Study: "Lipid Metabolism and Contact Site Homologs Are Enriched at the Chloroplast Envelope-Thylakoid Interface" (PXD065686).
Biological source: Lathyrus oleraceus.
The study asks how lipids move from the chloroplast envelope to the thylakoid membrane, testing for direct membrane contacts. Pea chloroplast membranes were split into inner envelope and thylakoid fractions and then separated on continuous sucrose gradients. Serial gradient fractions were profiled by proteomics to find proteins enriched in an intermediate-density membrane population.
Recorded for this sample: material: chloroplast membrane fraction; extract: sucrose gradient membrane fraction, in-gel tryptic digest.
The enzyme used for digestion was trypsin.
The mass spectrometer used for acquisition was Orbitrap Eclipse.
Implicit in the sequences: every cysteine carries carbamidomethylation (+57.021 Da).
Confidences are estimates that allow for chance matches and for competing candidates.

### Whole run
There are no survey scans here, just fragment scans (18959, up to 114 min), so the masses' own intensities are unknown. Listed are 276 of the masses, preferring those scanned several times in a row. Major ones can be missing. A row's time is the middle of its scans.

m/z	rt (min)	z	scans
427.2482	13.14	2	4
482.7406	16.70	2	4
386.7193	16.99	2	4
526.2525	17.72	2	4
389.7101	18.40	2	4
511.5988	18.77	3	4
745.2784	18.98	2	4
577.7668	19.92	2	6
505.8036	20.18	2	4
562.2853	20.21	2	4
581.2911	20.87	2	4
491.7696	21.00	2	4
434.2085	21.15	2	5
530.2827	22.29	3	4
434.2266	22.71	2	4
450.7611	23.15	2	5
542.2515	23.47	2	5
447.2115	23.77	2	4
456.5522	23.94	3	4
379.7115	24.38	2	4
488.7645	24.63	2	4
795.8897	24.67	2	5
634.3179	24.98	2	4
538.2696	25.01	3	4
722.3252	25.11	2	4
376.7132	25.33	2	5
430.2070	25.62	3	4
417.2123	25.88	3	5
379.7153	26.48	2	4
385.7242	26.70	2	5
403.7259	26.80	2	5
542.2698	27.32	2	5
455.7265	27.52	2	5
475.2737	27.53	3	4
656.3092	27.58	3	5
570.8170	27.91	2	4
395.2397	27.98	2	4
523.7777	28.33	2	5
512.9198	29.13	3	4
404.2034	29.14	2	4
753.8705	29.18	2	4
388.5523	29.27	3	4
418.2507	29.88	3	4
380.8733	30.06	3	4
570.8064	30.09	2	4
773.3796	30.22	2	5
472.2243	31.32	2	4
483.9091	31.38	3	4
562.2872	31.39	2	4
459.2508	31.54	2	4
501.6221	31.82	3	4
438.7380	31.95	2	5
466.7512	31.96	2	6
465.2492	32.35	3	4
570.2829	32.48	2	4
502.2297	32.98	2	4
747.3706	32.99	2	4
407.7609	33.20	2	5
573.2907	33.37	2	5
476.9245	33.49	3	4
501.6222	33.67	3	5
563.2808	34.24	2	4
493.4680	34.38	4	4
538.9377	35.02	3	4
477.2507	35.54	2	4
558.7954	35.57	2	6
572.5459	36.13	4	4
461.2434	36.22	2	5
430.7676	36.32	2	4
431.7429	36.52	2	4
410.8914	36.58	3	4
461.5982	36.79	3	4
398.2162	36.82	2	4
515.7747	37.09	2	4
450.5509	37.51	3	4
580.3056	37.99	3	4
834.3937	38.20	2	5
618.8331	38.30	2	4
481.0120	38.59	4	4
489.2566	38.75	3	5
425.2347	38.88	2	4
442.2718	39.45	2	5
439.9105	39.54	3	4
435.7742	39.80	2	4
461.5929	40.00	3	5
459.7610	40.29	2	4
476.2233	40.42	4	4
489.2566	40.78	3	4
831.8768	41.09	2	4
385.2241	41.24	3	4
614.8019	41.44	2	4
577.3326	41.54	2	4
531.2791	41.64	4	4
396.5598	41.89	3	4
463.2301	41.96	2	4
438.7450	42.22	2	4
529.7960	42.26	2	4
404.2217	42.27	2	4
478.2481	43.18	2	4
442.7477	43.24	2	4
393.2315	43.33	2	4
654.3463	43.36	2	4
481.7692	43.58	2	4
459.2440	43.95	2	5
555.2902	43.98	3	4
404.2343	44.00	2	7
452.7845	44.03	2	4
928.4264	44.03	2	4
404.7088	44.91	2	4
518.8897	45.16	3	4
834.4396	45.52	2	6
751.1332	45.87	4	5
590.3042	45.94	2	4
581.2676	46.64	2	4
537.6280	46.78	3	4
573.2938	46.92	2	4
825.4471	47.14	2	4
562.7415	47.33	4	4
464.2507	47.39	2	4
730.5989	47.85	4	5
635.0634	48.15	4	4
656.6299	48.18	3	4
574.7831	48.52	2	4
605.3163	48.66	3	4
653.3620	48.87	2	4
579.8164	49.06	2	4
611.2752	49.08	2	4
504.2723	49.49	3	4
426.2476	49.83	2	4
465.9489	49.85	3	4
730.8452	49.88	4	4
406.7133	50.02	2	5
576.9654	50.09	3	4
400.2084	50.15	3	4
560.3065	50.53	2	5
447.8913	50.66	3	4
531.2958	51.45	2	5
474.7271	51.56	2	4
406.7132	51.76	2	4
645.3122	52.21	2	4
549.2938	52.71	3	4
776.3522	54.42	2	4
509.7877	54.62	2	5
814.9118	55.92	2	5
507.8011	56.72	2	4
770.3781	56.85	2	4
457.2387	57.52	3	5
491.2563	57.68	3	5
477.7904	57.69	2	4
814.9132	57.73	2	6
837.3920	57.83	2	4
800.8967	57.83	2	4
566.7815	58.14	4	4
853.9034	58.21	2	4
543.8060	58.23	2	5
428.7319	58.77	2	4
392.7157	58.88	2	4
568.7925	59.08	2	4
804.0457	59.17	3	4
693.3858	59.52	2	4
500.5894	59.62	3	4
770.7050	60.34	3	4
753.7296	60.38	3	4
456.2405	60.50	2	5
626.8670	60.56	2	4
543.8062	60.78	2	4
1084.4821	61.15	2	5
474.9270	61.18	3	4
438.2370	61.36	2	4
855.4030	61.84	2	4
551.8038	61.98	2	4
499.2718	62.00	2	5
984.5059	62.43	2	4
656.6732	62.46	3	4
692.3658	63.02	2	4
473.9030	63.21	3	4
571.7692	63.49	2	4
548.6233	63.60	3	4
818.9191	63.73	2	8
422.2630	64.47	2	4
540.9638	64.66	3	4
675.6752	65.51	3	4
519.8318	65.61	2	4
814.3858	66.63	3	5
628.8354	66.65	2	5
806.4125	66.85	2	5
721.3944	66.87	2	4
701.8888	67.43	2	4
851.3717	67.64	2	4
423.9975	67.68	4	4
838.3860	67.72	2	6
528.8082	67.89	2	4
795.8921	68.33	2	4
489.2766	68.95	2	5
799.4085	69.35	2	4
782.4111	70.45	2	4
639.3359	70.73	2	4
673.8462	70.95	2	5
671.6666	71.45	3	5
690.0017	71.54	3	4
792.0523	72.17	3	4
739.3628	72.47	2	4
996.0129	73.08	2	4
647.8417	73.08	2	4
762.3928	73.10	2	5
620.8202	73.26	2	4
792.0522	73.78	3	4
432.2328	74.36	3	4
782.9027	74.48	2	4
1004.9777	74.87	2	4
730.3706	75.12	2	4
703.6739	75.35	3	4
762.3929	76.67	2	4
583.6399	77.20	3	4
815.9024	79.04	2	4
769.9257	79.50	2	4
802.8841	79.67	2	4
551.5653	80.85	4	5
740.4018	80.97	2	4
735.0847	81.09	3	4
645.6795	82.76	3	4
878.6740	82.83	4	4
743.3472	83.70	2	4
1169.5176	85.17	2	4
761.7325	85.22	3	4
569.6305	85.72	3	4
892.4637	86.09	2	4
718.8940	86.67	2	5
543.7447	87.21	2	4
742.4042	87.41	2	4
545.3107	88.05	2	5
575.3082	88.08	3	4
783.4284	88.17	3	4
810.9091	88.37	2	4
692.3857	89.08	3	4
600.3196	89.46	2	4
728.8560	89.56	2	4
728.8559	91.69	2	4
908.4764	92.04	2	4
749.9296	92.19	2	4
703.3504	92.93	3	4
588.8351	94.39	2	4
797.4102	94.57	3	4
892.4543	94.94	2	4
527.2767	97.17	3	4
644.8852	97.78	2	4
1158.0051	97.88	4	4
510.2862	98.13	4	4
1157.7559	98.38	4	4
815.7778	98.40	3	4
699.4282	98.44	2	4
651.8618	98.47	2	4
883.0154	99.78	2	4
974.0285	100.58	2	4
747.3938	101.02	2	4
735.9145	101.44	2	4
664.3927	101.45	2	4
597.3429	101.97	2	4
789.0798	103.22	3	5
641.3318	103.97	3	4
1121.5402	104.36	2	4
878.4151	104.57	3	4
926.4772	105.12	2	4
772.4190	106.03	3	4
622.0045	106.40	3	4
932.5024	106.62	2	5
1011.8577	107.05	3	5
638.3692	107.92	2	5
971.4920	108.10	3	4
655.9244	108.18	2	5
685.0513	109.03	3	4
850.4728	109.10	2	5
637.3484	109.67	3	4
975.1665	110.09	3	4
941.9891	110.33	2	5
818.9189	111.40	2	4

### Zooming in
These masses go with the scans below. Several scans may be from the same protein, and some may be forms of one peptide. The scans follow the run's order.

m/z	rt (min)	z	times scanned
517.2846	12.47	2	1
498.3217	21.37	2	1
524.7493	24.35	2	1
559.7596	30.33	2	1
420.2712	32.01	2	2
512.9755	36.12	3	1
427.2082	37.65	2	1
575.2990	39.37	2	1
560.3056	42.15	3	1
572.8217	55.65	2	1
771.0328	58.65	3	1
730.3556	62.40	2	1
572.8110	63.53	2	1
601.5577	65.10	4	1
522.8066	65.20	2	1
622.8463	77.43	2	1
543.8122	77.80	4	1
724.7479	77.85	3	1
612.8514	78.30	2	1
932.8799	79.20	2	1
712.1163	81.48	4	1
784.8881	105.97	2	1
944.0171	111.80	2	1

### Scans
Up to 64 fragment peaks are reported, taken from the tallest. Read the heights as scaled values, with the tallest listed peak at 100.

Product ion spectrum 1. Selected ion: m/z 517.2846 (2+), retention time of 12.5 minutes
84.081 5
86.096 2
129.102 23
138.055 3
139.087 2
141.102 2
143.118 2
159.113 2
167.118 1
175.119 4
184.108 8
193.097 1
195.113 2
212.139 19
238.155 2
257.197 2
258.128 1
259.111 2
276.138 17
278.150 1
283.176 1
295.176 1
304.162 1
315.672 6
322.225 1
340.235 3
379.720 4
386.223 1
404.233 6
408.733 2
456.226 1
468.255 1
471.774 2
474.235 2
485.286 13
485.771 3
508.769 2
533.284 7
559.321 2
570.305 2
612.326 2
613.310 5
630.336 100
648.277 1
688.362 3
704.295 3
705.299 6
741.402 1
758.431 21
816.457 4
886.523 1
Candidates:
1. M[Oxidation]KKPPFNR: 0.99
From: Chloroplast stem-loop binding protein of 41 kDa a (KIW84_061687, A0A9D4W580)
Interpreted peaks: {"immonium K-NH3": 84.081, "int PP-CO": 167.118, "y1": 175.119, "int PP": 195.113, "b2-CH4SO": 212.139, "int KK": 257.197, "b2-H2O": 258.128, "b2-NH3": 259.111, "b2": 276.138, "y5++": 315.672, "b3-CH4SO": 340.235, "y6++": 379.720, "b3-H2O": 386.223, "b3": 404.233, "int PPFN": 456.226, "parent-CH4SO++": 485.286, "parent-NH3++": 508.769, "y4": 533.284, "y5-NH3": 613.310, "y5": 630.336, "y6-NH3": 741.402, "y6": 758.431, "y7": 886.523}

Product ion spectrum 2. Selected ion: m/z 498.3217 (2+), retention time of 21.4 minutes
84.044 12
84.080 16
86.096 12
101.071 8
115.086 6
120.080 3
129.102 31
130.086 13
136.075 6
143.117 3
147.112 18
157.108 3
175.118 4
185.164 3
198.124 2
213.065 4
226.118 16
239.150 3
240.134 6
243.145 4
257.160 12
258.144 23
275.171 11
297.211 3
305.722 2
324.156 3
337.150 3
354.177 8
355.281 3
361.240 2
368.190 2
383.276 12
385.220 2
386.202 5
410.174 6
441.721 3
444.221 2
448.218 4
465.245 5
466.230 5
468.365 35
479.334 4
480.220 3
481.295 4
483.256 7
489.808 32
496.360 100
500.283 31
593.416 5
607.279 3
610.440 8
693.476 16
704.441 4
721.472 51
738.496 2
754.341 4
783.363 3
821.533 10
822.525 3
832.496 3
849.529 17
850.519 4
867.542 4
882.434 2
Candidates:
1. RLLIPQQK: 0.99
From: Protein Ycf2 (ycf2, D5MAH4)
Interpreted peaks: {"immonium Q-NH3": 84.044, "immonium K-NH3": 84.080, "immonium L/I": 86.096, "immonium Q": 101.071, "y1-H2O": 129.102, "y1-NH3": 130.086, "y1": 147.112, "int PQ-CO": 198.124, "int PQ": 226.118, "y2-H2O": 257.160, "y2-NH3": 258.144, "y2": 275.171, "b5++": 297.211, "int PQQ": 354.177, "a3": 355.281, "b6++": 361.240, "b3": 383.276, "y3-H2O": 385.220, "y3-NH3": 386.202, "a4": 468.365, "b4-NH3": 479.334, "y4-NH3": 483.256, "parent-NH3++": 489.808, "b4": 496.360, "y4": 500.283, "b5": 593.416, "a6": 693.476, "b6-NH3": 704.441, "b6": 721.472, "a7": 821.533, "b7-NH3": 832.496, "b7": 849.529}

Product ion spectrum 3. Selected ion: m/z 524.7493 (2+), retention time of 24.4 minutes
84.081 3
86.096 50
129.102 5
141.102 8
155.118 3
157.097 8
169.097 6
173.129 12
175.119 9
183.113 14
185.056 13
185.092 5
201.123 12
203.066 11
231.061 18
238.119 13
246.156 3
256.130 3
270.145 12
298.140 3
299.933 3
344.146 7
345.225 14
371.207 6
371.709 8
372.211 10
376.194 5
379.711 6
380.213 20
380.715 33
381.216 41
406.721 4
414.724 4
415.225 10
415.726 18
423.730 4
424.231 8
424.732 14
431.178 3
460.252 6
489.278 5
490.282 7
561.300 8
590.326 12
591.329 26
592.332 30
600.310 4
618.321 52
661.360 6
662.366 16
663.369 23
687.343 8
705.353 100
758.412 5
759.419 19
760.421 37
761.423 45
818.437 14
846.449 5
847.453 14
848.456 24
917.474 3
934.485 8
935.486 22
Candidates:
1. DDLSGTDVAR: 0.99
From: Bifunctional aspartokinase/homoserine dehydrogenase 1 (KIW84_071920, A0A9D4ZWH6)
Interpreted peaks: {"immonium L/I": 86.096, "y1": 175.119, "a2": 203.066, "b2": 231.061, "y2": 246.156, "b3": 344.146, "y3": 345.225, "b4": 431.178, "y4": 460.252, "y5": 561.300, "y6-H2O": 600.310, "y6": 618.321, "y7-H2O": 687.343, "y7": 705.353, "y8": 818.437}
Probable second peptide in the scan: LSSPATLNSR/2 at m/z 523.29, with b2 201.123, y3 376.194, y4 489.278, y5 590.326, y6 661.360, y7 758.412

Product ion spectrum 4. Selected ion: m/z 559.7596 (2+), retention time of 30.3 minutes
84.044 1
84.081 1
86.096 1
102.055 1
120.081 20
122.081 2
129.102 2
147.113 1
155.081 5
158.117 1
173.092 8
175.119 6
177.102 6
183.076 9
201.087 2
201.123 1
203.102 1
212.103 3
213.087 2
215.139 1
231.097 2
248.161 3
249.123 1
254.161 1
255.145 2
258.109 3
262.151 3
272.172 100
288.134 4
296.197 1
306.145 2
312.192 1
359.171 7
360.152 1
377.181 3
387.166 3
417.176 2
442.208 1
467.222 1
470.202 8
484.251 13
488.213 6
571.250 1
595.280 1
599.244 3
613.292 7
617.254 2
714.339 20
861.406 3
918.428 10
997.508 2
Candidates:
1. EAGFTEPDPR: 0.99
From: Bifunctional aspartokinase/homoserine dehydrogenase 1 (KIW84_071920, A0A9D4ZWH6)
Interpreted peaks: {"immonium E-H2O": 84.044, "a1": 102.055, "immonium F": 120.081, "a2": 173.092, "y1": 175.119, "b2-H2O": 183.076, "b2": 201.087, "int TE-CO": 203.102, "int PD": 213.087, "int TE": 231.097, "int FT": 249.123, "y2-H2O": 254.161, "y2-NH3": 255.145, "b3": 258.109, "y2": 272.172, "int GFT-H2O": 288.134, "int GFT": 306.145, "int AGFT": 377.181, "b4-H2O": 387.166, "y4-NH3": 467.222, "y4": 484.251, "b5-H2O": 488.213, "y5-H2O": 595.280, "y5": 613.292, "b6-H2O": 617.254, "y6": 714.339, "y7": 861.406, "y8": 918.428}

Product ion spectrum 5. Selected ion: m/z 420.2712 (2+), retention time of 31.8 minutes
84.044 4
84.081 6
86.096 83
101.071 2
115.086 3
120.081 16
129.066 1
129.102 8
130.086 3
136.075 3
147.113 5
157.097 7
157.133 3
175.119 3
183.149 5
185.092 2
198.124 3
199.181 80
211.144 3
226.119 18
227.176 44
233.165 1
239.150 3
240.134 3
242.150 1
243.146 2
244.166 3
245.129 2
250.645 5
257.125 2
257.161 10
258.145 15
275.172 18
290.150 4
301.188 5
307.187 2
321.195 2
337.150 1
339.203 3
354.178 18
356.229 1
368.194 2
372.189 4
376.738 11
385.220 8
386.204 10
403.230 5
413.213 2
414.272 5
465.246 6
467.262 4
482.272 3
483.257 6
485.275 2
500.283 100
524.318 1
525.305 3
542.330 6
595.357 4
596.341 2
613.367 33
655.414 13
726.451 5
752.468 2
Compared with scan 2, the neutral mass is about 156.10 Da lighter. Shared peaks include scan 2's y1, y2 and y4. Moved by the same mass: that scan's b3 to 227.176 (b2 here).
Candidates:
1. LLIPQQK: 0.99
From: Protein Ycf2 (ycf2, D5MAH4)
Interpreted peaks: {"immonium Q-NH3": 84.044, "immonium K-NH3": 84.081, "immonium L/I": 86.096, "immonium Q": 101.071, "y1-H2O": 129.102, "y1-NH3": 130.086, "y1": 147.113, "int IP-CO": 183.149, "int PQ-CO": 198.124, "a2": 199.181, "int IP": 211.144, "int PQ": 226.119, "b2": 227.176, "y4++": 250.645, "int QQ": 257.125, "y2-H2O": 257.161, "y2-NH3": 258.145, "y2": 275.172, "y5++": 307.187, "int IPQ": 339.203, "int PQQ": 354.178, "y3-H2O": 385.220, "y3-NH3": 386.204, "y3": 403.230, "int IPQQ": 467.262, "y4-H2O": 482.272, "y4-NH3": 483.257, "y4": 500.283, "y5-NH3": 596.341, "y5": 613.367, "y6": 726.451}

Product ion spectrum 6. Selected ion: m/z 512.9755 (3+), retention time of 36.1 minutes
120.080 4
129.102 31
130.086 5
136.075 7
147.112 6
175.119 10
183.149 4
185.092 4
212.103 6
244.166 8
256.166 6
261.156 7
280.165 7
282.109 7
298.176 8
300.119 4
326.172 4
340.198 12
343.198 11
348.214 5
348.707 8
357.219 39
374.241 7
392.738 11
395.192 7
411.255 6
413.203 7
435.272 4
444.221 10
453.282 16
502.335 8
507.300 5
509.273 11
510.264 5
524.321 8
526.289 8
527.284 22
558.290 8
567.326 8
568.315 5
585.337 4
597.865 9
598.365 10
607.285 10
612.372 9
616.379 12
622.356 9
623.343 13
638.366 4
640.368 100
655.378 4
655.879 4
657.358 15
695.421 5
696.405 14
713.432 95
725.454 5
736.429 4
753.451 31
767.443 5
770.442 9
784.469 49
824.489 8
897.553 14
Candidates:
1. KVDPSLIAPNKLNK: 0.99
From: Protein Ycf2 (ycf2, D5MAH4)
Interpreted peaks: {"y1-H2O": 129.102, "y1-NH3": 130.086, "y1": 147.112, "int PS": 185.092, "int PN": 212.103, "y2": 261.156, "int PSL-H2O": 280.165, "int DPS-H2O": 282.109, "int PSL": 298.176, "int DPS": 300.119, "b3-NH3": 326.172, "int PNK": 340.198, "b3": 343.198, "y6-NH3++": 348.707, "y6++": 357.219, "y3": 374.241, "y7++": 392.738, "int DPSL": 413.203, "int PNKL": 453.282, "y4": 502.335, "parent-NH3+++": 507.300, "b5-H2O": 509.273, "b5": 527.284, "int PNKLN": 567.326, "y11++": 597.865, "y11++ iso1": 598.365, "a6": 612.372, "y5": 616.379, "b6-H2O": 622.356, "b6-NH3": 623.343, "b6": 640.368, "y12++": 655.378, "y12++ iso1": 655.879, "y6-NH3": 696.405, "y6": 713.432, "a7": 725.454, "b7-NH3": 736.429, "b7": 753.451, "y7-NH3": 767.443, "y7": 784.469, "b8": 824.489, "y8": 897.553}

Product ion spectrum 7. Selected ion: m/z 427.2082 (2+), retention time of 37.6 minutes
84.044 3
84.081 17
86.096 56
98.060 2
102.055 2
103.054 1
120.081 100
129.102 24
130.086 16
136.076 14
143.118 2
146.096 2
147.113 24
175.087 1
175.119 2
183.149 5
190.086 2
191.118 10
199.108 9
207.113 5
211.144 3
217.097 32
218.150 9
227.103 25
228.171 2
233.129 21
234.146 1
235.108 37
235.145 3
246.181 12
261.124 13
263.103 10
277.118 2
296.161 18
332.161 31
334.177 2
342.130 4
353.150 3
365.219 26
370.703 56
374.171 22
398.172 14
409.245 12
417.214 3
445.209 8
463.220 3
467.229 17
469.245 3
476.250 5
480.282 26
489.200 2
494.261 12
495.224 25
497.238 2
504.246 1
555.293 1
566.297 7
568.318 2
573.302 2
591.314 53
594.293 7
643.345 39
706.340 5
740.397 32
Candidates:
1. FDPEFAK: 0.99
From: Bifunctional aspartokinase/homoserine dehydrogenase 1 (KIW84_071920, A0A9D4ZWH6)
Interpreted peaks: {"immonium E-H2O": 84.044, "immonium K-NH3": 84.081, "immonium E": 102.055, "immonium F": 120.081, "y1-H2O": 129.102, "y1-NH3": 130.086, "y1": 147.113, "y2": 218.150, "a2": 235.108, "b2": 263.103, "y5++": 296.161, "a3": 332.161, "int DPE": 342.130, "y3": 365.219, "int PEF": 374.171, "int PEFA": 445.209, "y4-H2O": 476.250, "b4": 489.200, "y4": 494.261, "y5-H2O": 573.302, "y5": 591.314, "y6": 706.340}
Probable second peptide in the scan: IPYAYVK/2 at m/z 427.24, with b2 211.144, y2 246.181, y3 409.245, y4 480.282, y5 643.345, y6 740.397

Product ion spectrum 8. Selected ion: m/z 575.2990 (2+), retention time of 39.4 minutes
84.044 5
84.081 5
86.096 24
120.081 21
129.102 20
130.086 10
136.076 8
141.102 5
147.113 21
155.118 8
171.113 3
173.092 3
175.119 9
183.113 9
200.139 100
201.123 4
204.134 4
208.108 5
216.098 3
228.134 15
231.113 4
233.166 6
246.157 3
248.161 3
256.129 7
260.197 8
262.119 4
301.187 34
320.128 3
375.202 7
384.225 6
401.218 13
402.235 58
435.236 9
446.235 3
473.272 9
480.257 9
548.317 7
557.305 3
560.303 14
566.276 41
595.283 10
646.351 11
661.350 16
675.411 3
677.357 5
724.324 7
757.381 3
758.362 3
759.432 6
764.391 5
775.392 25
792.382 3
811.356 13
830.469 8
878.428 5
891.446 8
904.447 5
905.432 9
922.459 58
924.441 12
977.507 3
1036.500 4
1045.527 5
Candidates:
1. NIFNTSAPGTK: 0.99
From: a variant or close relative of Bifunctional aspartokinase/homoserine dehydrogenase 1 (KIW84_071920, A0A9D4ZWH6)
Interpreted peaks: {"immonium K-NH3": 84.081, "immonium L/I": 86.096, "immonium F": 120.081, "y1-H2O": 129.102, "y1-NH3": 130.086, "y1": 147.113, "a2": 200.139, "int NT": 216.098, "b2": 228.134, "y2": 248.161, "int SAP": 256.129, "int FN": 262.119, "b3": 375.202, "y4-H2O": 384.225, "y4": 402.235, "y5": 473.272, "y6": 560.303, "y7": 661.350, "y8-H2O": 757.381, "y8-NH3": 758.362, "y8": 775.392, "y9-H2O": 904.447, "y9-NH3": 905.432, "y9": 922.459}

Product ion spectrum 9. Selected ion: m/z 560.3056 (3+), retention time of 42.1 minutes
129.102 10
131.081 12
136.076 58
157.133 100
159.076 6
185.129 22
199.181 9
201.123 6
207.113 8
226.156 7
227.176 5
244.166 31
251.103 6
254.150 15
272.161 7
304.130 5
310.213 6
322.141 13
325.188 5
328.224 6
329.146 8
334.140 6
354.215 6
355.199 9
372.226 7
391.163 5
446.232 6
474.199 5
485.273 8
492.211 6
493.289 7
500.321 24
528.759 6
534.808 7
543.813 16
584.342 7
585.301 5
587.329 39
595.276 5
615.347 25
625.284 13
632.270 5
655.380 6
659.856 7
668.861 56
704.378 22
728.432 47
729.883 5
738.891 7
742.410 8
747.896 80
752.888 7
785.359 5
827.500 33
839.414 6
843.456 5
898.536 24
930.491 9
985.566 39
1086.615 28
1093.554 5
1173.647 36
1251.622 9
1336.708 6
Candidates:
1. ALSAYSTSAVIDKQPK: 0.99
From: LOW protein: ammonium transporter 1-like protein (KIW84_063833, A0A9D4WAY2)
Interpreted peaks: {"y1-H2O": 129.102, "int SA-CO": 131.081, "immonium Y": 136.076, "a2": 157.133, "int SA": 159.076, "b2": 185.129, "int LS": 201.123, "y2-H2O": 226.156, "y2": 244.166, "int YS": 251.103, "b3-H2O": 254.150, "b3": 272.161, "int SAY-H2O": 304.130, "int SAY": 322.141, "b4-H2O": 325.188, "y3-H2O": 354.215, "y3-NH3": 355.199, "y3": 372.226, "int IDKQ": 485.273, "y9++": 493.289, "y4": 500.321, "y10-H2O++": 534.808, "y10++": 543.813, "y11++": 587.329, "y5": 615.347, "y12-H2O++": 659.856, "y12++": 668.861, "y13++": 704.378, "y6": 728.432, "y14-H2O++": 738.891, "y14++": 747.896, "y7": 827.500, "y8": 898.536, "y9": 985.566, "y10": 1086.615, "y11": 1173.647, "y12": 1336.708}

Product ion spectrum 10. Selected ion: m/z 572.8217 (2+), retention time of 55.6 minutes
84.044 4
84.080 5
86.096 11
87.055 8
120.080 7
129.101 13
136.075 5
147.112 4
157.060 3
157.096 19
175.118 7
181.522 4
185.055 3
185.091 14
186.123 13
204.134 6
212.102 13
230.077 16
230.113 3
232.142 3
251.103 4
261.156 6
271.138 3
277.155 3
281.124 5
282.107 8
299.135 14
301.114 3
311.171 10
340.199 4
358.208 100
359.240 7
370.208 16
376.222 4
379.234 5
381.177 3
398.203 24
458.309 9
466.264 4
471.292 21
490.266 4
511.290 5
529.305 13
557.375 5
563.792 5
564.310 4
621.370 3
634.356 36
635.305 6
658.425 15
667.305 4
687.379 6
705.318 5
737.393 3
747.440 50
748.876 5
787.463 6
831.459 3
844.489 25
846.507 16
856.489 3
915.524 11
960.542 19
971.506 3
Candidates:
1. SPNVIYLPGGK: 0.99
From: a variant or close relative of Prohibitin (KIW84_056413, A0A9D4X0K8)
Interpreted peaks: {"immonium K-NH3": 84.080, "immonium L/I": 86.096, "immonium N": 87.055, "y1-H2O": 129.101, "immonium Y": 136.075, "y1": 147.112, "a2": 157.096, "b2": 185.091, "y2-H2O": 186.123, "y2": 204.134, "int PN": 212.102, "y3": 261.156, "a3": 271.138, "int IY": 277.155, "b3-H2O": 281.124, "b3-NH3": 282.107, "b3": 299.135, "int PNV": 311.171, "y4-H2O": 340.199, "y4": 358.208, "a4": 370.208, "int VIY": 376.222, "b4-NH3": 381.177, "b4": 398.203, "y5": 471.292, "int NVIY": 490.266, "b5": 511.290, "y10++": 529.305, "parent-NH3++": 564.310, "y6": 634.356, "y7": 747.440, "y8": 846.507, "y9": 960.542}

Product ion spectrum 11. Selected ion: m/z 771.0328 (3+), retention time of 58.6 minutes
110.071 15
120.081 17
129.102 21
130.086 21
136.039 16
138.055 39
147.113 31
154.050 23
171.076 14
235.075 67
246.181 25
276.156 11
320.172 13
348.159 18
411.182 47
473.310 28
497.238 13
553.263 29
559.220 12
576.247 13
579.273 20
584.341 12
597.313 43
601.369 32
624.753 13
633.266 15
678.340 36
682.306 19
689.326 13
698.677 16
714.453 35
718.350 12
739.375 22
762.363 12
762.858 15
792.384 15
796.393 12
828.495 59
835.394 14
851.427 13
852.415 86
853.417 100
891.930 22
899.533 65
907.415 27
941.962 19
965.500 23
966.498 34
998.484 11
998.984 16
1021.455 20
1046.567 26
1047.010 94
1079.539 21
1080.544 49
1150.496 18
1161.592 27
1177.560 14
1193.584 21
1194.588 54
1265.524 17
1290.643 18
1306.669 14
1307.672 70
Candidates:
1. ICHPAVNDNEDM[Oxidation]ANLQNLVK: 0.99
From: Bifunctional aspartokinase/homoserine dehydrogenase 1 (KIW84_071920, A0A9D4ZWH6)
Interpreted peaks: {"immonium H": 110.071, "y1-H2O": 129.102, "y1-NH3": 130.086, "y1": 147.113, "y2": 246.181, "b3": 411.182, "y4": 473.310, "int PAVND": 497.238, "b5": 579.273, "y5-NH3": 584.341, "y5": 601.369, "b11-NH3++": 624.753, "b11++": 633.266, "b6": 678.340, "y6": 714.453, "b7": 792.384, "y7": 828.495, "y8": 899.533, "b8": 907.415, "y17-H2O++": 941.962, "b9": 1021.455, "y9": 1046.567, "b10": 1150.496, "y10": 1161.592, "b11": 1265.524, "y11": 1290.643}

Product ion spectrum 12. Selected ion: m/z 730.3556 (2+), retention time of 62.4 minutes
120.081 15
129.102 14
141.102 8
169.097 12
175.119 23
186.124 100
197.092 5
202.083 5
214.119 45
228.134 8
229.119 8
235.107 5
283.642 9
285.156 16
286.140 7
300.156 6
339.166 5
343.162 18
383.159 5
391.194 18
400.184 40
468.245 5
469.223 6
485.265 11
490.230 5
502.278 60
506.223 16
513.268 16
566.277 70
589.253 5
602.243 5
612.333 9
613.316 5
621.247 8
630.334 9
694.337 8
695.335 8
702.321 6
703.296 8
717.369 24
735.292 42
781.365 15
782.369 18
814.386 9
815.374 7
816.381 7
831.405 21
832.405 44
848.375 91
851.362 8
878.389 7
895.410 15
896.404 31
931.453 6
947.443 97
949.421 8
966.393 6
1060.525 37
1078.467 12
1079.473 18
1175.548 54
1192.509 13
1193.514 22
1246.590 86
Candidates:
1. NVADIVLNDDSER: 0.99
From: Bifunctional aspartokinase/homoserine dehydrogenase 1 (KIW84_071920, A0A9D4ZWH6)
Interpreted peaks: {"y1": 175.119, "a2": 186.124, "b2-NH3": 197.092, "b2": 214.119, "int LN": 228.134, "int DI": 229.119, "b3": 285.156, "int VAD": 286.140, "int ADI": 300.156, "int LND": 343.162, "b4-NH3": 383.159, "y3": 391.194, "b4": 400.184, "y4": 506.223, "b5": 513.268, "b6": 612.333, "y5": 621.247, "y6": 735.292, "y7": 848.375, "y8": 947.443, "y9": 1060.525, "y10": 1175.548, "y11": 1246.590}

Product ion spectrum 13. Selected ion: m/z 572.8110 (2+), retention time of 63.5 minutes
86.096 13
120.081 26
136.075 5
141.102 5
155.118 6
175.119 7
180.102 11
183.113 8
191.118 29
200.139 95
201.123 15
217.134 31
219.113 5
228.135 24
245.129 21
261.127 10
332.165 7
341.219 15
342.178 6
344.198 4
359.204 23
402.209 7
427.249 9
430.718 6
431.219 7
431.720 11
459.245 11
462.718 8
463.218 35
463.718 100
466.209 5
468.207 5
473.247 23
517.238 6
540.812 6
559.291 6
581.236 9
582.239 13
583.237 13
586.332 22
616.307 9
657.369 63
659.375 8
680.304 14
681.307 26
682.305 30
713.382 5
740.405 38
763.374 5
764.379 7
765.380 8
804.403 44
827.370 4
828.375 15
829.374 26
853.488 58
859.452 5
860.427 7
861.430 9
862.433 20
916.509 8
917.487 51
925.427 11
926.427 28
Candidates:
1. NILM[Oxidation]ALNPSR: 0.99
From: Prohibitin (KIW84_056413, A0A9D4X0K8)
Interpreted peaks: {"immonium L/I": 86.096, "y1": 175.119, "a2": 200.139, "b2": 228.135, "int LM[Oxidation]A": 332.165, "b3": 341.219, "y3-NH3": 342.178, "y3": 359.204, "y8-CH4SO++": 427.249, "y8++": 459.245, "y4": 473.247, "parent-CH4SO++": 540.812, "b5": 559.291, "y5": 586.332, "y6": 657.369, "y7-CH4SO": 740.405, "y7": 804.403, "y8-CH4SO": 853.488, "y8": 917.487}
Probable second peptide in the scan: AFPFVDM[Oxidation]SGR/2 at m/z 571.77, with b2 219.113, y4 466.209, y5 581.236, y6 680.304, y7 827.370

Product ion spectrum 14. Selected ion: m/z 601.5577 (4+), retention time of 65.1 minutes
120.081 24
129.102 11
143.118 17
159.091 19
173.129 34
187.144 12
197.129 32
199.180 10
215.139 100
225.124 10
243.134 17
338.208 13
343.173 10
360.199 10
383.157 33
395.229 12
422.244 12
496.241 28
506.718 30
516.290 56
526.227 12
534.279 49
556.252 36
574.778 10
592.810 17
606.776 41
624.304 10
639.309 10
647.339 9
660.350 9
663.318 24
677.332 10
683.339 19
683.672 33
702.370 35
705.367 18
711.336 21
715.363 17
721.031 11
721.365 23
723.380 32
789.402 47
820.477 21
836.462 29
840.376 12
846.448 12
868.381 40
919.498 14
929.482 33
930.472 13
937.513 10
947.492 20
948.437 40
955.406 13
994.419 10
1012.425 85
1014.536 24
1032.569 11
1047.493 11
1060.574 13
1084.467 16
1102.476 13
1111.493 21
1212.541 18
Candidates:
1. ELLGAGHSVTILTVGDESSDKM[Oxidation]K: 0.99
From: Chloroplast stem-loop binding protein of 41 kDa a (KIW84_061687, A0A9D4W580)
Interpreted peaks: {"y1-H2O": 129.102, "a2": 215.139, "b2-H2O": 225.124, "b2": 243.134, "b3-H2O": 338.208, "b4-H2O": 395.229, "y3": 422.244, "y9++": 506.718, "y10++": 556.252, "y11-CH4SO++": 574.778, "y11++": 606.776, "y5": 624.304, "y6-CH4SO": 647.339, "b7-H2O": 660.350, "y12++": 663.318, "y20+++": 683.339, "y20+++ iso1": 683.672, "y6": 711.336, "y21+++": 721.031, "y21+++ iso1": 721.365, "y7": 840.376, "b9-H2O": 846.448, "b10-H2O": 947.492, "y8": 955.406, "y9-H2O": 994.419, "y9": 1012.425, "y10-CH4SO": 1047.493, "b11-H2O": 1060.574, "y10": 1111.493, "y11": 1212.541}
Probable second peptide in the scan: HETASINDFSWGVANR/3 at m/z 601.95, with y3 360.199, y5 516.290, b5 526.227, b6 639.309, y6 702.370, y7 789.402, b8 868.381, b10 1102.476

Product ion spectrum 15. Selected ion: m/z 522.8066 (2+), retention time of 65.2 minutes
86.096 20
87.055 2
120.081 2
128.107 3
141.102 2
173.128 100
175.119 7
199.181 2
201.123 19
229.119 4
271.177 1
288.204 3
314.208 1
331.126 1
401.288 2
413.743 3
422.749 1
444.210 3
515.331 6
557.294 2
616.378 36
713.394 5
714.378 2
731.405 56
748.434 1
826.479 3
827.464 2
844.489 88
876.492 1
Candidates:
1. SIIDTNIIR: 0.99
From: Protein Ycf2 (ycf2, D5MAH4)
Interpreted peaks: {"immonium L/I": 86.096, "immonium N": 87.055, "a2": 173.128, "y1": 175.119, "b2": 201.123, "int ID": 229.119, "y2-NH3": 271.177, "y2": 288.204, "b3": 314.208, "int DTN": 331.126, "y3": 401.288, "y7-H2O++": 413.743, "y7++": 422.749, "int IDTN": 444.210, "y4": 515.331, "y5": 616.378, "y6-H2O": 713.394, "y6-NH3": 714.378, "y6": 731.405, "y7-H2O": 826.479, "y7-NH3": 827.464, "y7": 844.489}

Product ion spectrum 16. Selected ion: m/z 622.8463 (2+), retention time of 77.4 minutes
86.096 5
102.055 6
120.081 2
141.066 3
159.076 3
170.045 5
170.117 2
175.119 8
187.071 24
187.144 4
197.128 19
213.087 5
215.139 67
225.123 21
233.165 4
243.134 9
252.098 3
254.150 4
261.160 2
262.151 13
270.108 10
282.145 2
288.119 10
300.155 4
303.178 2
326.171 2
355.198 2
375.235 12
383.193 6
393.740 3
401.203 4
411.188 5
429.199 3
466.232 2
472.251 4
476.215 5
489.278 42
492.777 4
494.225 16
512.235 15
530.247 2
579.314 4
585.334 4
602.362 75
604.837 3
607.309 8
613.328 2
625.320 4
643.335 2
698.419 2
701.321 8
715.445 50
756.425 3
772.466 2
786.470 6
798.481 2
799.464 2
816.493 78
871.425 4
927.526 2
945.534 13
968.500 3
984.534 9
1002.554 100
Candidates:
1. ELGETLLNLSR: 0.99
From: LOW protein: ammonium transporter 1-like protein (KIW84_063833, A0A9D4WAY2)
Interpreted peaks: {"immonium L/I": 86.096, "a1": 102.055, "int GE-CO": 159.076, "y1": 175.119, "int GE": 187.071, "a2": 215.139, "b2-H2O": 225.123, "b2": 243.134, "y2": 262.151, "int GET-H2O": 270.108, "b3-H2O": 282.145, "int GET": 288.119, "b3": 300.155, "y3": 375.235, "a4": 401.203, "b4-H2O": 411.188, "b4": 429.199, "y4-NH3": 472.251, "y4": 489.278, "y9-H2O++": 492.777, "b5-H2O": 512.235, "b5": 530.247, "y5-NH3": 585.334, "y5": 602.362, "b6-H2O": 625.320, "b6": 643.335, "y6-NH3": 698.419, "y6": 715.445, "y7-H2O": 798.481, "y7-NH3": 799.464, "y7": 816.493, "y8-H2O": 927.526, "y8": 945.534, "y9": 1002.554}

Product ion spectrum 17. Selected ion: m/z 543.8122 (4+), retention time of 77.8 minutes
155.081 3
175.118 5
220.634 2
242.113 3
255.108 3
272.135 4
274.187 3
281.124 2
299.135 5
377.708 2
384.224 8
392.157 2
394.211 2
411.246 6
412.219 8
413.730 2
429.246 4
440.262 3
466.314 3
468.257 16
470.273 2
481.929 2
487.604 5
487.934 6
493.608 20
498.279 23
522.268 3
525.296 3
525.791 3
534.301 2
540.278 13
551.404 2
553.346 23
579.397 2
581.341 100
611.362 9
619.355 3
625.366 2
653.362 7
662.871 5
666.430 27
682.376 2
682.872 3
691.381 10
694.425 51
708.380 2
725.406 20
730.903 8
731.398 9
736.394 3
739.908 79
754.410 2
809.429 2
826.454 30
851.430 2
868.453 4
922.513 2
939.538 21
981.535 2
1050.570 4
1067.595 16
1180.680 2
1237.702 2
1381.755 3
Candidates:
1. DRPVLIPGSGLQLTNISHVR: 0.99
From: Chloroplast stem-loop binding protein of 41 kDa a (KIW84_061687, A0A9D4W580)
Interpreted peaks: {"int PG": 155.081, "y1": 175.118, "int PGS": 242.113, "b2-NH3": 255.108, "b2": 272.135, "y2": 274.187, "int PGSG": 299.135, "y3": 411.246, "int PGSGL": 412.219, "y7++": 413.730, "a4": 440.262, "int RPVL": 466.314, "b4": 468.257, "y8++": 470.273, "y14+++": 493.608, "y4": 498.279, "y9-H2O++": 525.296, "y9-NH3++": 525.791, "y9++": 534.301, "int PGSGLQ": 540.278, "a5": 553.346, "b5": 581.341, "y5": 611.362, "y11++": 619.355, "y12++": 662.871, "a6": 666.430, "y13-H2O++": 682.376, "y13-NH3++": 682.872, "y13++": 691.381, "b6": 694.425, "y6-NH3": 708.380, "y6": 725.406, "y14-H2O++": 730.903, "y14-NH3++": 731.398, "y14++": 739.908, "y7-NH3": 809.429, "y7": 826.454, "y8-NH3": 922.513, "y8": 939.538, "y9-NH3": 1050.570, "y9": 1067.595, "y10": 1180.680, "y11": 1237.702, "y13": 1381.755}

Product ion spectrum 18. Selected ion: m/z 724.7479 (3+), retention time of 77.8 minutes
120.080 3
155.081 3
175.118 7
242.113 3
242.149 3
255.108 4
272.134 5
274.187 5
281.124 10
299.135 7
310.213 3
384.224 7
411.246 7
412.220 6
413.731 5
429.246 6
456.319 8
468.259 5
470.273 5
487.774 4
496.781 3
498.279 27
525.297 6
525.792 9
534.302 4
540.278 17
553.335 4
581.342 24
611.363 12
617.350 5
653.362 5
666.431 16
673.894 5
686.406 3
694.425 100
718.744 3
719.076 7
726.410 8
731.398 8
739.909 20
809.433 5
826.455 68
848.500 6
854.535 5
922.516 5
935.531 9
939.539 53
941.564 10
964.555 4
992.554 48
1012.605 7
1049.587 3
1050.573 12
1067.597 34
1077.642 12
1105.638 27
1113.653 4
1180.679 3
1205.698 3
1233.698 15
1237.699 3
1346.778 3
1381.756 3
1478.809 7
Same neutral mass as scan 17, in a different charge state and at about the same time. Shared peaks include that scan's y8, y8++, y9, y9++, y10, y11, y13 and y14++.
Candidates:
1. DRPVLIPGSGLQLTNISHVR: 0.99
From: Chloroplast stem-loop binding protein of 41 kDa a (KIW84_061687, A0A9D4W580)
Interpreted peaks: {"int PG": 155.081, "y1": 175.118, "int PGS": 242.113, "int LQ": 242.149, "b2-NH3": 255.108, "b2": 272.134, "y2": 274.187, "int PGSG": 299.135, "int PVL": 310.213, "y3": 411.246, "int PGSGL": 412.220, "y7++": 413.731, "b4": 468.259, "y8++": 470.273, "b10-H2O++": 487.774, "b10++": 496.781, "y4": 498.279, "y9-H2O++": 525.297, "y9-NH3++": 525.792, "y9++": 534.302, "int PGSGLQ": 540.278, "b5": 581.342, "y5": 611.363, "b12++": 617.350, "a6": 666.431, "b13++": 673.894, "y19+++": 686.406, "b6": 694.425, "parent-H2O+++": 718.744, "parent-NH3+++": 719.076, "y14-NH3++": 731.398, "y14++": 739.909, "y7-NH3": 809.433, "y7": 826.455, "b8": 848.500, "y8-NH3": 922.516, "b9": 935.531, "y8": 939.539, "a10": 964.555, "b10": 992.554, "y9-H2O": 1049.587, "y9-NH3": 1050.573, "y9": 1067.597, "a11": 1077.642, "b11": 1105.638, "y10": 1180.679, "a12": 1205.698, "b12": 1233.698, "y11": 1237.699, "b13": 1346.778, "y13": 1381.756, "y14": 1478.809}

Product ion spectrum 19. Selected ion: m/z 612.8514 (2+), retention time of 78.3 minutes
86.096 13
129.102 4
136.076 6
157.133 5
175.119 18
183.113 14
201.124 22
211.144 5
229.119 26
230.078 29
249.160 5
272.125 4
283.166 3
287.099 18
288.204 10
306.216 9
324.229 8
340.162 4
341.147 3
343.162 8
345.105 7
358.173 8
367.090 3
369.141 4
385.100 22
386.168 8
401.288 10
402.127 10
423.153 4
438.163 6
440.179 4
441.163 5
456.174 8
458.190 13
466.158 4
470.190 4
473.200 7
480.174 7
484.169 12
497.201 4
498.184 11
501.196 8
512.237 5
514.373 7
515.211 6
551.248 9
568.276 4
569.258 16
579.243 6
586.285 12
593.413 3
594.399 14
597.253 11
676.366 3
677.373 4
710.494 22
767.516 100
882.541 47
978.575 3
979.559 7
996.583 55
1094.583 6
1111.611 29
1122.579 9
Candidates:
1. LDNDGVPLLLR: 0.99
From: Protein Ycf2 (ycf2, D5MAH4)
Interpreted peaks: {"immonium L/I": 86.096, "y1": 175.119, "a2": 201.124, "int PL": 211.144, "b2": 229.119, "int DN": 230.078, "int DGV": 272.125, "int NDG": 287.099, "y2": 288.204, "y5++": 306.216, "int PLL": 324.229, "b3": 343.162, "int DND": 345.105, "int NDGV": 386.168, "y3": 401.288, "int DNDG": 402.127, "b4-H2O": 440.179, "b4-NH3": 441.163, "b4": 458.190, "b5-H2O": 497.201, "b5-NH3": 498.184, "y4": 514.373, "b5": 515.211, "y5-NH3": 594.399, "b6-NH3": 597.253, "y6": 710.494, "y7": 767.516, "y8": 882.541, "y9-H2O": 978.575, "y9-NH3": 979.559, "y9": 996.583, "y10-NH3": 1094.583, "y10": 1111.611}

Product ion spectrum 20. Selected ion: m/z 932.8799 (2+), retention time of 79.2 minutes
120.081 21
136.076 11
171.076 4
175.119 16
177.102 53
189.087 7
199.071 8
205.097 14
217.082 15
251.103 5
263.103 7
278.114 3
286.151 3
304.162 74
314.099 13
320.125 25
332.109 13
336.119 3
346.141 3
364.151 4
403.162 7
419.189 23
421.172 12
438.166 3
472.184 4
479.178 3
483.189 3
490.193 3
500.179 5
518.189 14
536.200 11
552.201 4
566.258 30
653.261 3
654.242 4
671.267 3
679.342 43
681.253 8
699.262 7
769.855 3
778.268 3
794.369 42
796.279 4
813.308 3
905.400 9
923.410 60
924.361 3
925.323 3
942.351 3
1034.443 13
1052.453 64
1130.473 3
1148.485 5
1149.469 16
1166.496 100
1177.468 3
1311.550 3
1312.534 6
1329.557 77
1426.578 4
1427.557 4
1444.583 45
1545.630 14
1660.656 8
Candidates:
1. GFDTDYNEEDLFDER: 0.99
From: Protein Ycf2 (ycf2, D5MAH4)
Interpreted peaks: {"immonium F": 120.081, "immonium Y": 136.076, "y1": 175.119, "a2": 177.102, "int DT-CO": 189.087, "int DT-H2O": 199.071, "b2": 205.097, "int DT": 217.082, "int FD": 263.103, "int YN": 278.114, "y2-H2O": 286.151, "y2": 304.162, "int DTD-H2O": 314.099, "b3": 320.125, "int DTD": 332.109, "int FDT-H2O": 346.141, "int FDT": 364.151, "b4-H2O": 403.162, "y3": 419.189, "b4": 421.172, "int FDTD": 479.178, "b5-H2O": 518.189, "b5": 536.200, "y4": 566.258, "a6": 671.267, "y5": 679.342, "b6-H2O": 681.253, "b6": 699.262, "y6": 794.369, "b7-NH3": 796.279, "b7": 813.308, "y7-H2O": 905.400, "y7": 923.410, "parent-NH3++": 924.361, "b8-NH3": 925.323, "b8": 942.351, "y8-H2O": 1034.443, "y8": 1052.453, "y9-H2O": 1148.485, "y9-NH3": 1149.469, "y9": 1166.496, "y10-H2O": 1311.550, "y10-NH3": 1312.534, "y10": 1329.557, "y11-H2O": 1426.578, "y11-NH3": 1427.557, "y11": 1444.583, "y12": 1545.630, "y13": 1660.656}

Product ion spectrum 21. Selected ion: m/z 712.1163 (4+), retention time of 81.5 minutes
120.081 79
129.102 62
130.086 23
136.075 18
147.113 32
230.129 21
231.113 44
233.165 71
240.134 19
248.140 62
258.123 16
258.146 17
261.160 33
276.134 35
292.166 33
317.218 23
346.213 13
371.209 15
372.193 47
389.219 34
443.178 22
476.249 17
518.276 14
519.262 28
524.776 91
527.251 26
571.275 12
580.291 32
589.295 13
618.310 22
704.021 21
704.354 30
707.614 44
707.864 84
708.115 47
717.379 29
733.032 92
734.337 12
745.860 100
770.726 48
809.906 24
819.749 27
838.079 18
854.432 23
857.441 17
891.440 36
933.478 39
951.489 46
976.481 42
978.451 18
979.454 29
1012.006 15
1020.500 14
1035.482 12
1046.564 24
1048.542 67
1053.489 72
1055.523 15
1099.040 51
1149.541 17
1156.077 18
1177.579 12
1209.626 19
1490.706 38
Candidates:
1. QFLFISSAGIYKPTDEPPHVEGDAVK: 0.99
From: Chloroplast stem-loop binding protein of 41 kDa a (KIW84_061687, A0A9D4W580)
Interpreted peaks: {"immonium F": 120.081, "y1-H2O": 129.102, "y1-NH3": 130.086, "immonium Y": 136.075, "y1": 147.113, "int FL-CO": 233.165, "a2": 248.140, "b2-H2O": 258.123, "int FL": 261.160, "b2": 276.134, "int YK": 292.166, "y3": 317.218, "b3-H2O": 371.209, "b3-NH3": 372.193, "b3": 389.219, "int PTDE": 443.178, "y9++": 476.249, "b4-H2O": 518.276, "b4-NH3": 519.262, "y10++": 524.776, "y11-H2O++": 580.291, "y11++": 589.295, "y6": 618.310, "y20+++": 704.021, "y20+++ iso1": 704.354, "parent-H2O++++": 707.614, "parent-NH3++++": 707.864, "parent-NH3++++ iso1": 708.115, "y7": 717.379, "y21+++": 733.032, "y14++": 745.860, "y22+++": 770.726, "y15++": 809.906, "y23+++": 819.749, "y8": 854.432, "y24+++": 857.441, "y16++": 891.440, "b9-H2O": 933.478, "b9": 951.489, "y19++": 1012.006, "b10-H2O": 1046.564, "y10": 1048.542, "y20++": 1055.523, "y21++": 1099.040, "y11": 1177.579, "b11-H2O": 1209.626, "y14": 1490.706}

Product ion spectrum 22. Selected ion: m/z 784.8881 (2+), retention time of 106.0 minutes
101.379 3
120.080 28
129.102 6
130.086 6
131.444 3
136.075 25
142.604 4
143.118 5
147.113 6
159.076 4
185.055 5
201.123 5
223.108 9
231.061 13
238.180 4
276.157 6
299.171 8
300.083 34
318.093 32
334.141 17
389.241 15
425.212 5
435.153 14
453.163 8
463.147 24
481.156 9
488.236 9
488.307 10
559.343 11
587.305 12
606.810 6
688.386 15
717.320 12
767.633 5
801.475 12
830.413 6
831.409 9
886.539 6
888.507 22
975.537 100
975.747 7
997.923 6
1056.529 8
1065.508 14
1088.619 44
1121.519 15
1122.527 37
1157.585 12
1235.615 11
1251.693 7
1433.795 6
Candidates:
1. DDSYISSLEAVLEK: 0.99
From: Bifunctional aspartokinase/homoserine dehydrogenase 1 (KIW84_071920, A0A9D4ZWH6)
Interpreted peaks: {"y1-H2O": 129.102, "y1-NH3": 130.086, "immonium Y": 136.075, "y1": 147.113, "int IS": 201.123, "b2": 231.061, "y2": 276.157, "b3-H2O": 300.083, "b3": 318.093, "y3": 389.241, "a4": 453.163, "b4-H2O": 463.147, "b4": 481.156, "y4": 488.307, "y5": 559.343, "y6": 688.386, "y7": 801.475, "y8": 888.507, "y9": 975.537, "y10": 1088.619, "y11": 1251.693}

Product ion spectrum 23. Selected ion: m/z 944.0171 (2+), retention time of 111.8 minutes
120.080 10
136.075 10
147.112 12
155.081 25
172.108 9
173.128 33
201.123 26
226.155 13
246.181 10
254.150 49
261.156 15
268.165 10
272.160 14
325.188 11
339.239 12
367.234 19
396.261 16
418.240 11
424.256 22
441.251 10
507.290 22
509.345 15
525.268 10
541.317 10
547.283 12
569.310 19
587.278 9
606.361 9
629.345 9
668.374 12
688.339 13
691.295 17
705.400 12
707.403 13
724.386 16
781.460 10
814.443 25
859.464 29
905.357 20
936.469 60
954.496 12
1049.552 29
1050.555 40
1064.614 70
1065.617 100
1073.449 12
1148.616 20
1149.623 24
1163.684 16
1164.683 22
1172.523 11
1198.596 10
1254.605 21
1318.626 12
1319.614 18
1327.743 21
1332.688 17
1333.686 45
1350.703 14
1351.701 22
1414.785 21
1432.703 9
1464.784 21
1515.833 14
Candidates:
1. SLATTSYVPFITVFVNK: 0.99
From: Protein Ycf2 (ycf2, D5MAH4)
Interpreted peaks: {"immonium F": 120.080, "immonium Y": 136.075, "y1": 147.112, "a2": 173.128, "b2": 201.123, "b3-H2O": 254.150, "y2": 261.156, "b3": 272.160, "y4": 507.290, "y5": 606.361, "int PFITVF": 705.400, "y6": 707.403, "y9": 1064.614, "y10": 1163.684, "y10 iso1": 1164.683}
Probable second peptide in the scan: DLGM[Oxidation]DEDLPAVLLIGGGEGM[Oxidation]GPIEATAR/3 at m/z 943.79, with y4 418.240, y5 547.283, y8 814.443, b8 905.357, b10 1073.449

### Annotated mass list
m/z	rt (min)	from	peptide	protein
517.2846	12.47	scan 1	M[Oxidation]KKPPFNR	Chloroplast stem-loop binding protein of 41 kDa a (A0A9D4W580)
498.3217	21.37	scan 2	RLLIPQQK	ycf2
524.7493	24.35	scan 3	DDLSGTDVAR	Bifunctional aspartokinase/homoserine dehydrogenase 1 (A0A9D4ZWH6)
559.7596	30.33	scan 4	EAGFTEPDPR	Bifunctional aspartokinase/homoserine dehydrogenase 1 (A0A9D4ZWH6)
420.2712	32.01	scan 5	LLIPQQK	ycf2
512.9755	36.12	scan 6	KVDPSLIAPNKLNK	ycf2
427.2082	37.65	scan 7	FDPEFAK	Bifunctional aspartokinase/homoserine dehydrogenase 1 (A0A9D4ZWH6)
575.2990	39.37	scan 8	NIFNTSAPGTK	a variant or close relative of Bifunctional aspartokinase/homoserine dehydrogenase 1 (A0A9D4ZWH6)
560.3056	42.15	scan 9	ALSAYSTSAVIDKQPK	LOW protein: ammonium transporter 1-like protein (A0A9D4WAY2)
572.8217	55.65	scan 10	SPNVIYLPGGK	a variant or close relative of Prohibitin (A0A9D4X0K8)
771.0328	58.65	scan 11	ICHPAVNDNEDM[Oxidation]ANLQNLVK	Bifunctional aspartokinase/homoserine dehydrogenase 1 (A0A9D4ZWH6)
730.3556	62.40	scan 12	NVADIVLNDDSER	Bifunctional aspartokinase/homoserine dehydrogenase 1 (A0A9D4ZWH6)
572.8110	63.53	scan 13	NILM[Oxidation]ALNPSR	Prohibitin (A0A9D4X0K8)
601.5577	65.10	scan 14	ELLGAGHSVTILTVGDESSDKM[Oxidation]K	Chloroplast stem-loop binding protein of 41 kDa a (A0A9D4W580)
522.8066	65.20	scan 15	SIIDTNIIR	ycf2
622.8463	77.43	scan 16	ELGETLLNLSR	LOW protein: ammonium transporter 1-like protein (A0A9D4WAY2)
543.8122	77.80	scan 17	DRPVLIPGSGLQLTNISHVR	Chloroplast stem-loop binding protein of 41 kDa a (A0A9D4W580)
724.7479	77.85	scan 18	DRPVLIPGSGLQLTNISHVR	Chloroplast stem-loop binding protein of 41 kDa a (A0A9D4W580)
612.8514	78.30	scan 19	LDNDGVPLLLR	ycf2
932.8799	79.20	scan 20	GFDTDYNEEDLFDER	ycf2
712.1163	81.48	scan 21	QFLFISSAGIYKPTDEPPHVEGDAVK	Chloroplast stem-loop binding protein of 41 kDa a (A0A9D4W580)
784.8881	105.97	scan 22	DDSYISSLEAVLEK	Bifunctional aspartokinase/homoserine dehydrogenase 1 (A0A9D4ZWH6)
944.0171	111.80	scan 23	SLATTSYVPFITVFVNK	ycf2

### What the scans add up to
- Scans 1, 14, 17, 18 and 21: 4 peptides of Chloroplast stem-loop binding protein of 41 kDa a (KIW84_061687, A0A9D4W580). These scans cover residues 97-125, 181-206 and 253-272 of its 401 residues.
- Scans 2, 5, 6, 15, 19, 20 and 23: 7 peptides of Protein Ycf2 (ycf2, D5MAH4). These scans cover residues 1171-1187, 1195-1209, 1333-1346, 1352-1359, 1412-1420 and 1559-1569 of its 1827 residues.
- Scans 3, 4, 7, 8, 11, 12 and 22: 7 peptides of Bifunctional aspartokinase/homoserine dehydrogenase 1 (KIW84_071920, A0A9D4ZWH6) or of its close relatives.
- Scans 9 and 16: 2 peptides of LOW protein: ammonium transporter 1-like protein (KIW84_063833, A0A9D4WAY2). These scans cover residues 124-134 and 201-216 of its 313 residues.
- Scans 10 and 13: 2 peptides of Prohibitin (KIW84_056413, A0A9D4X0K8) or of its close relatives.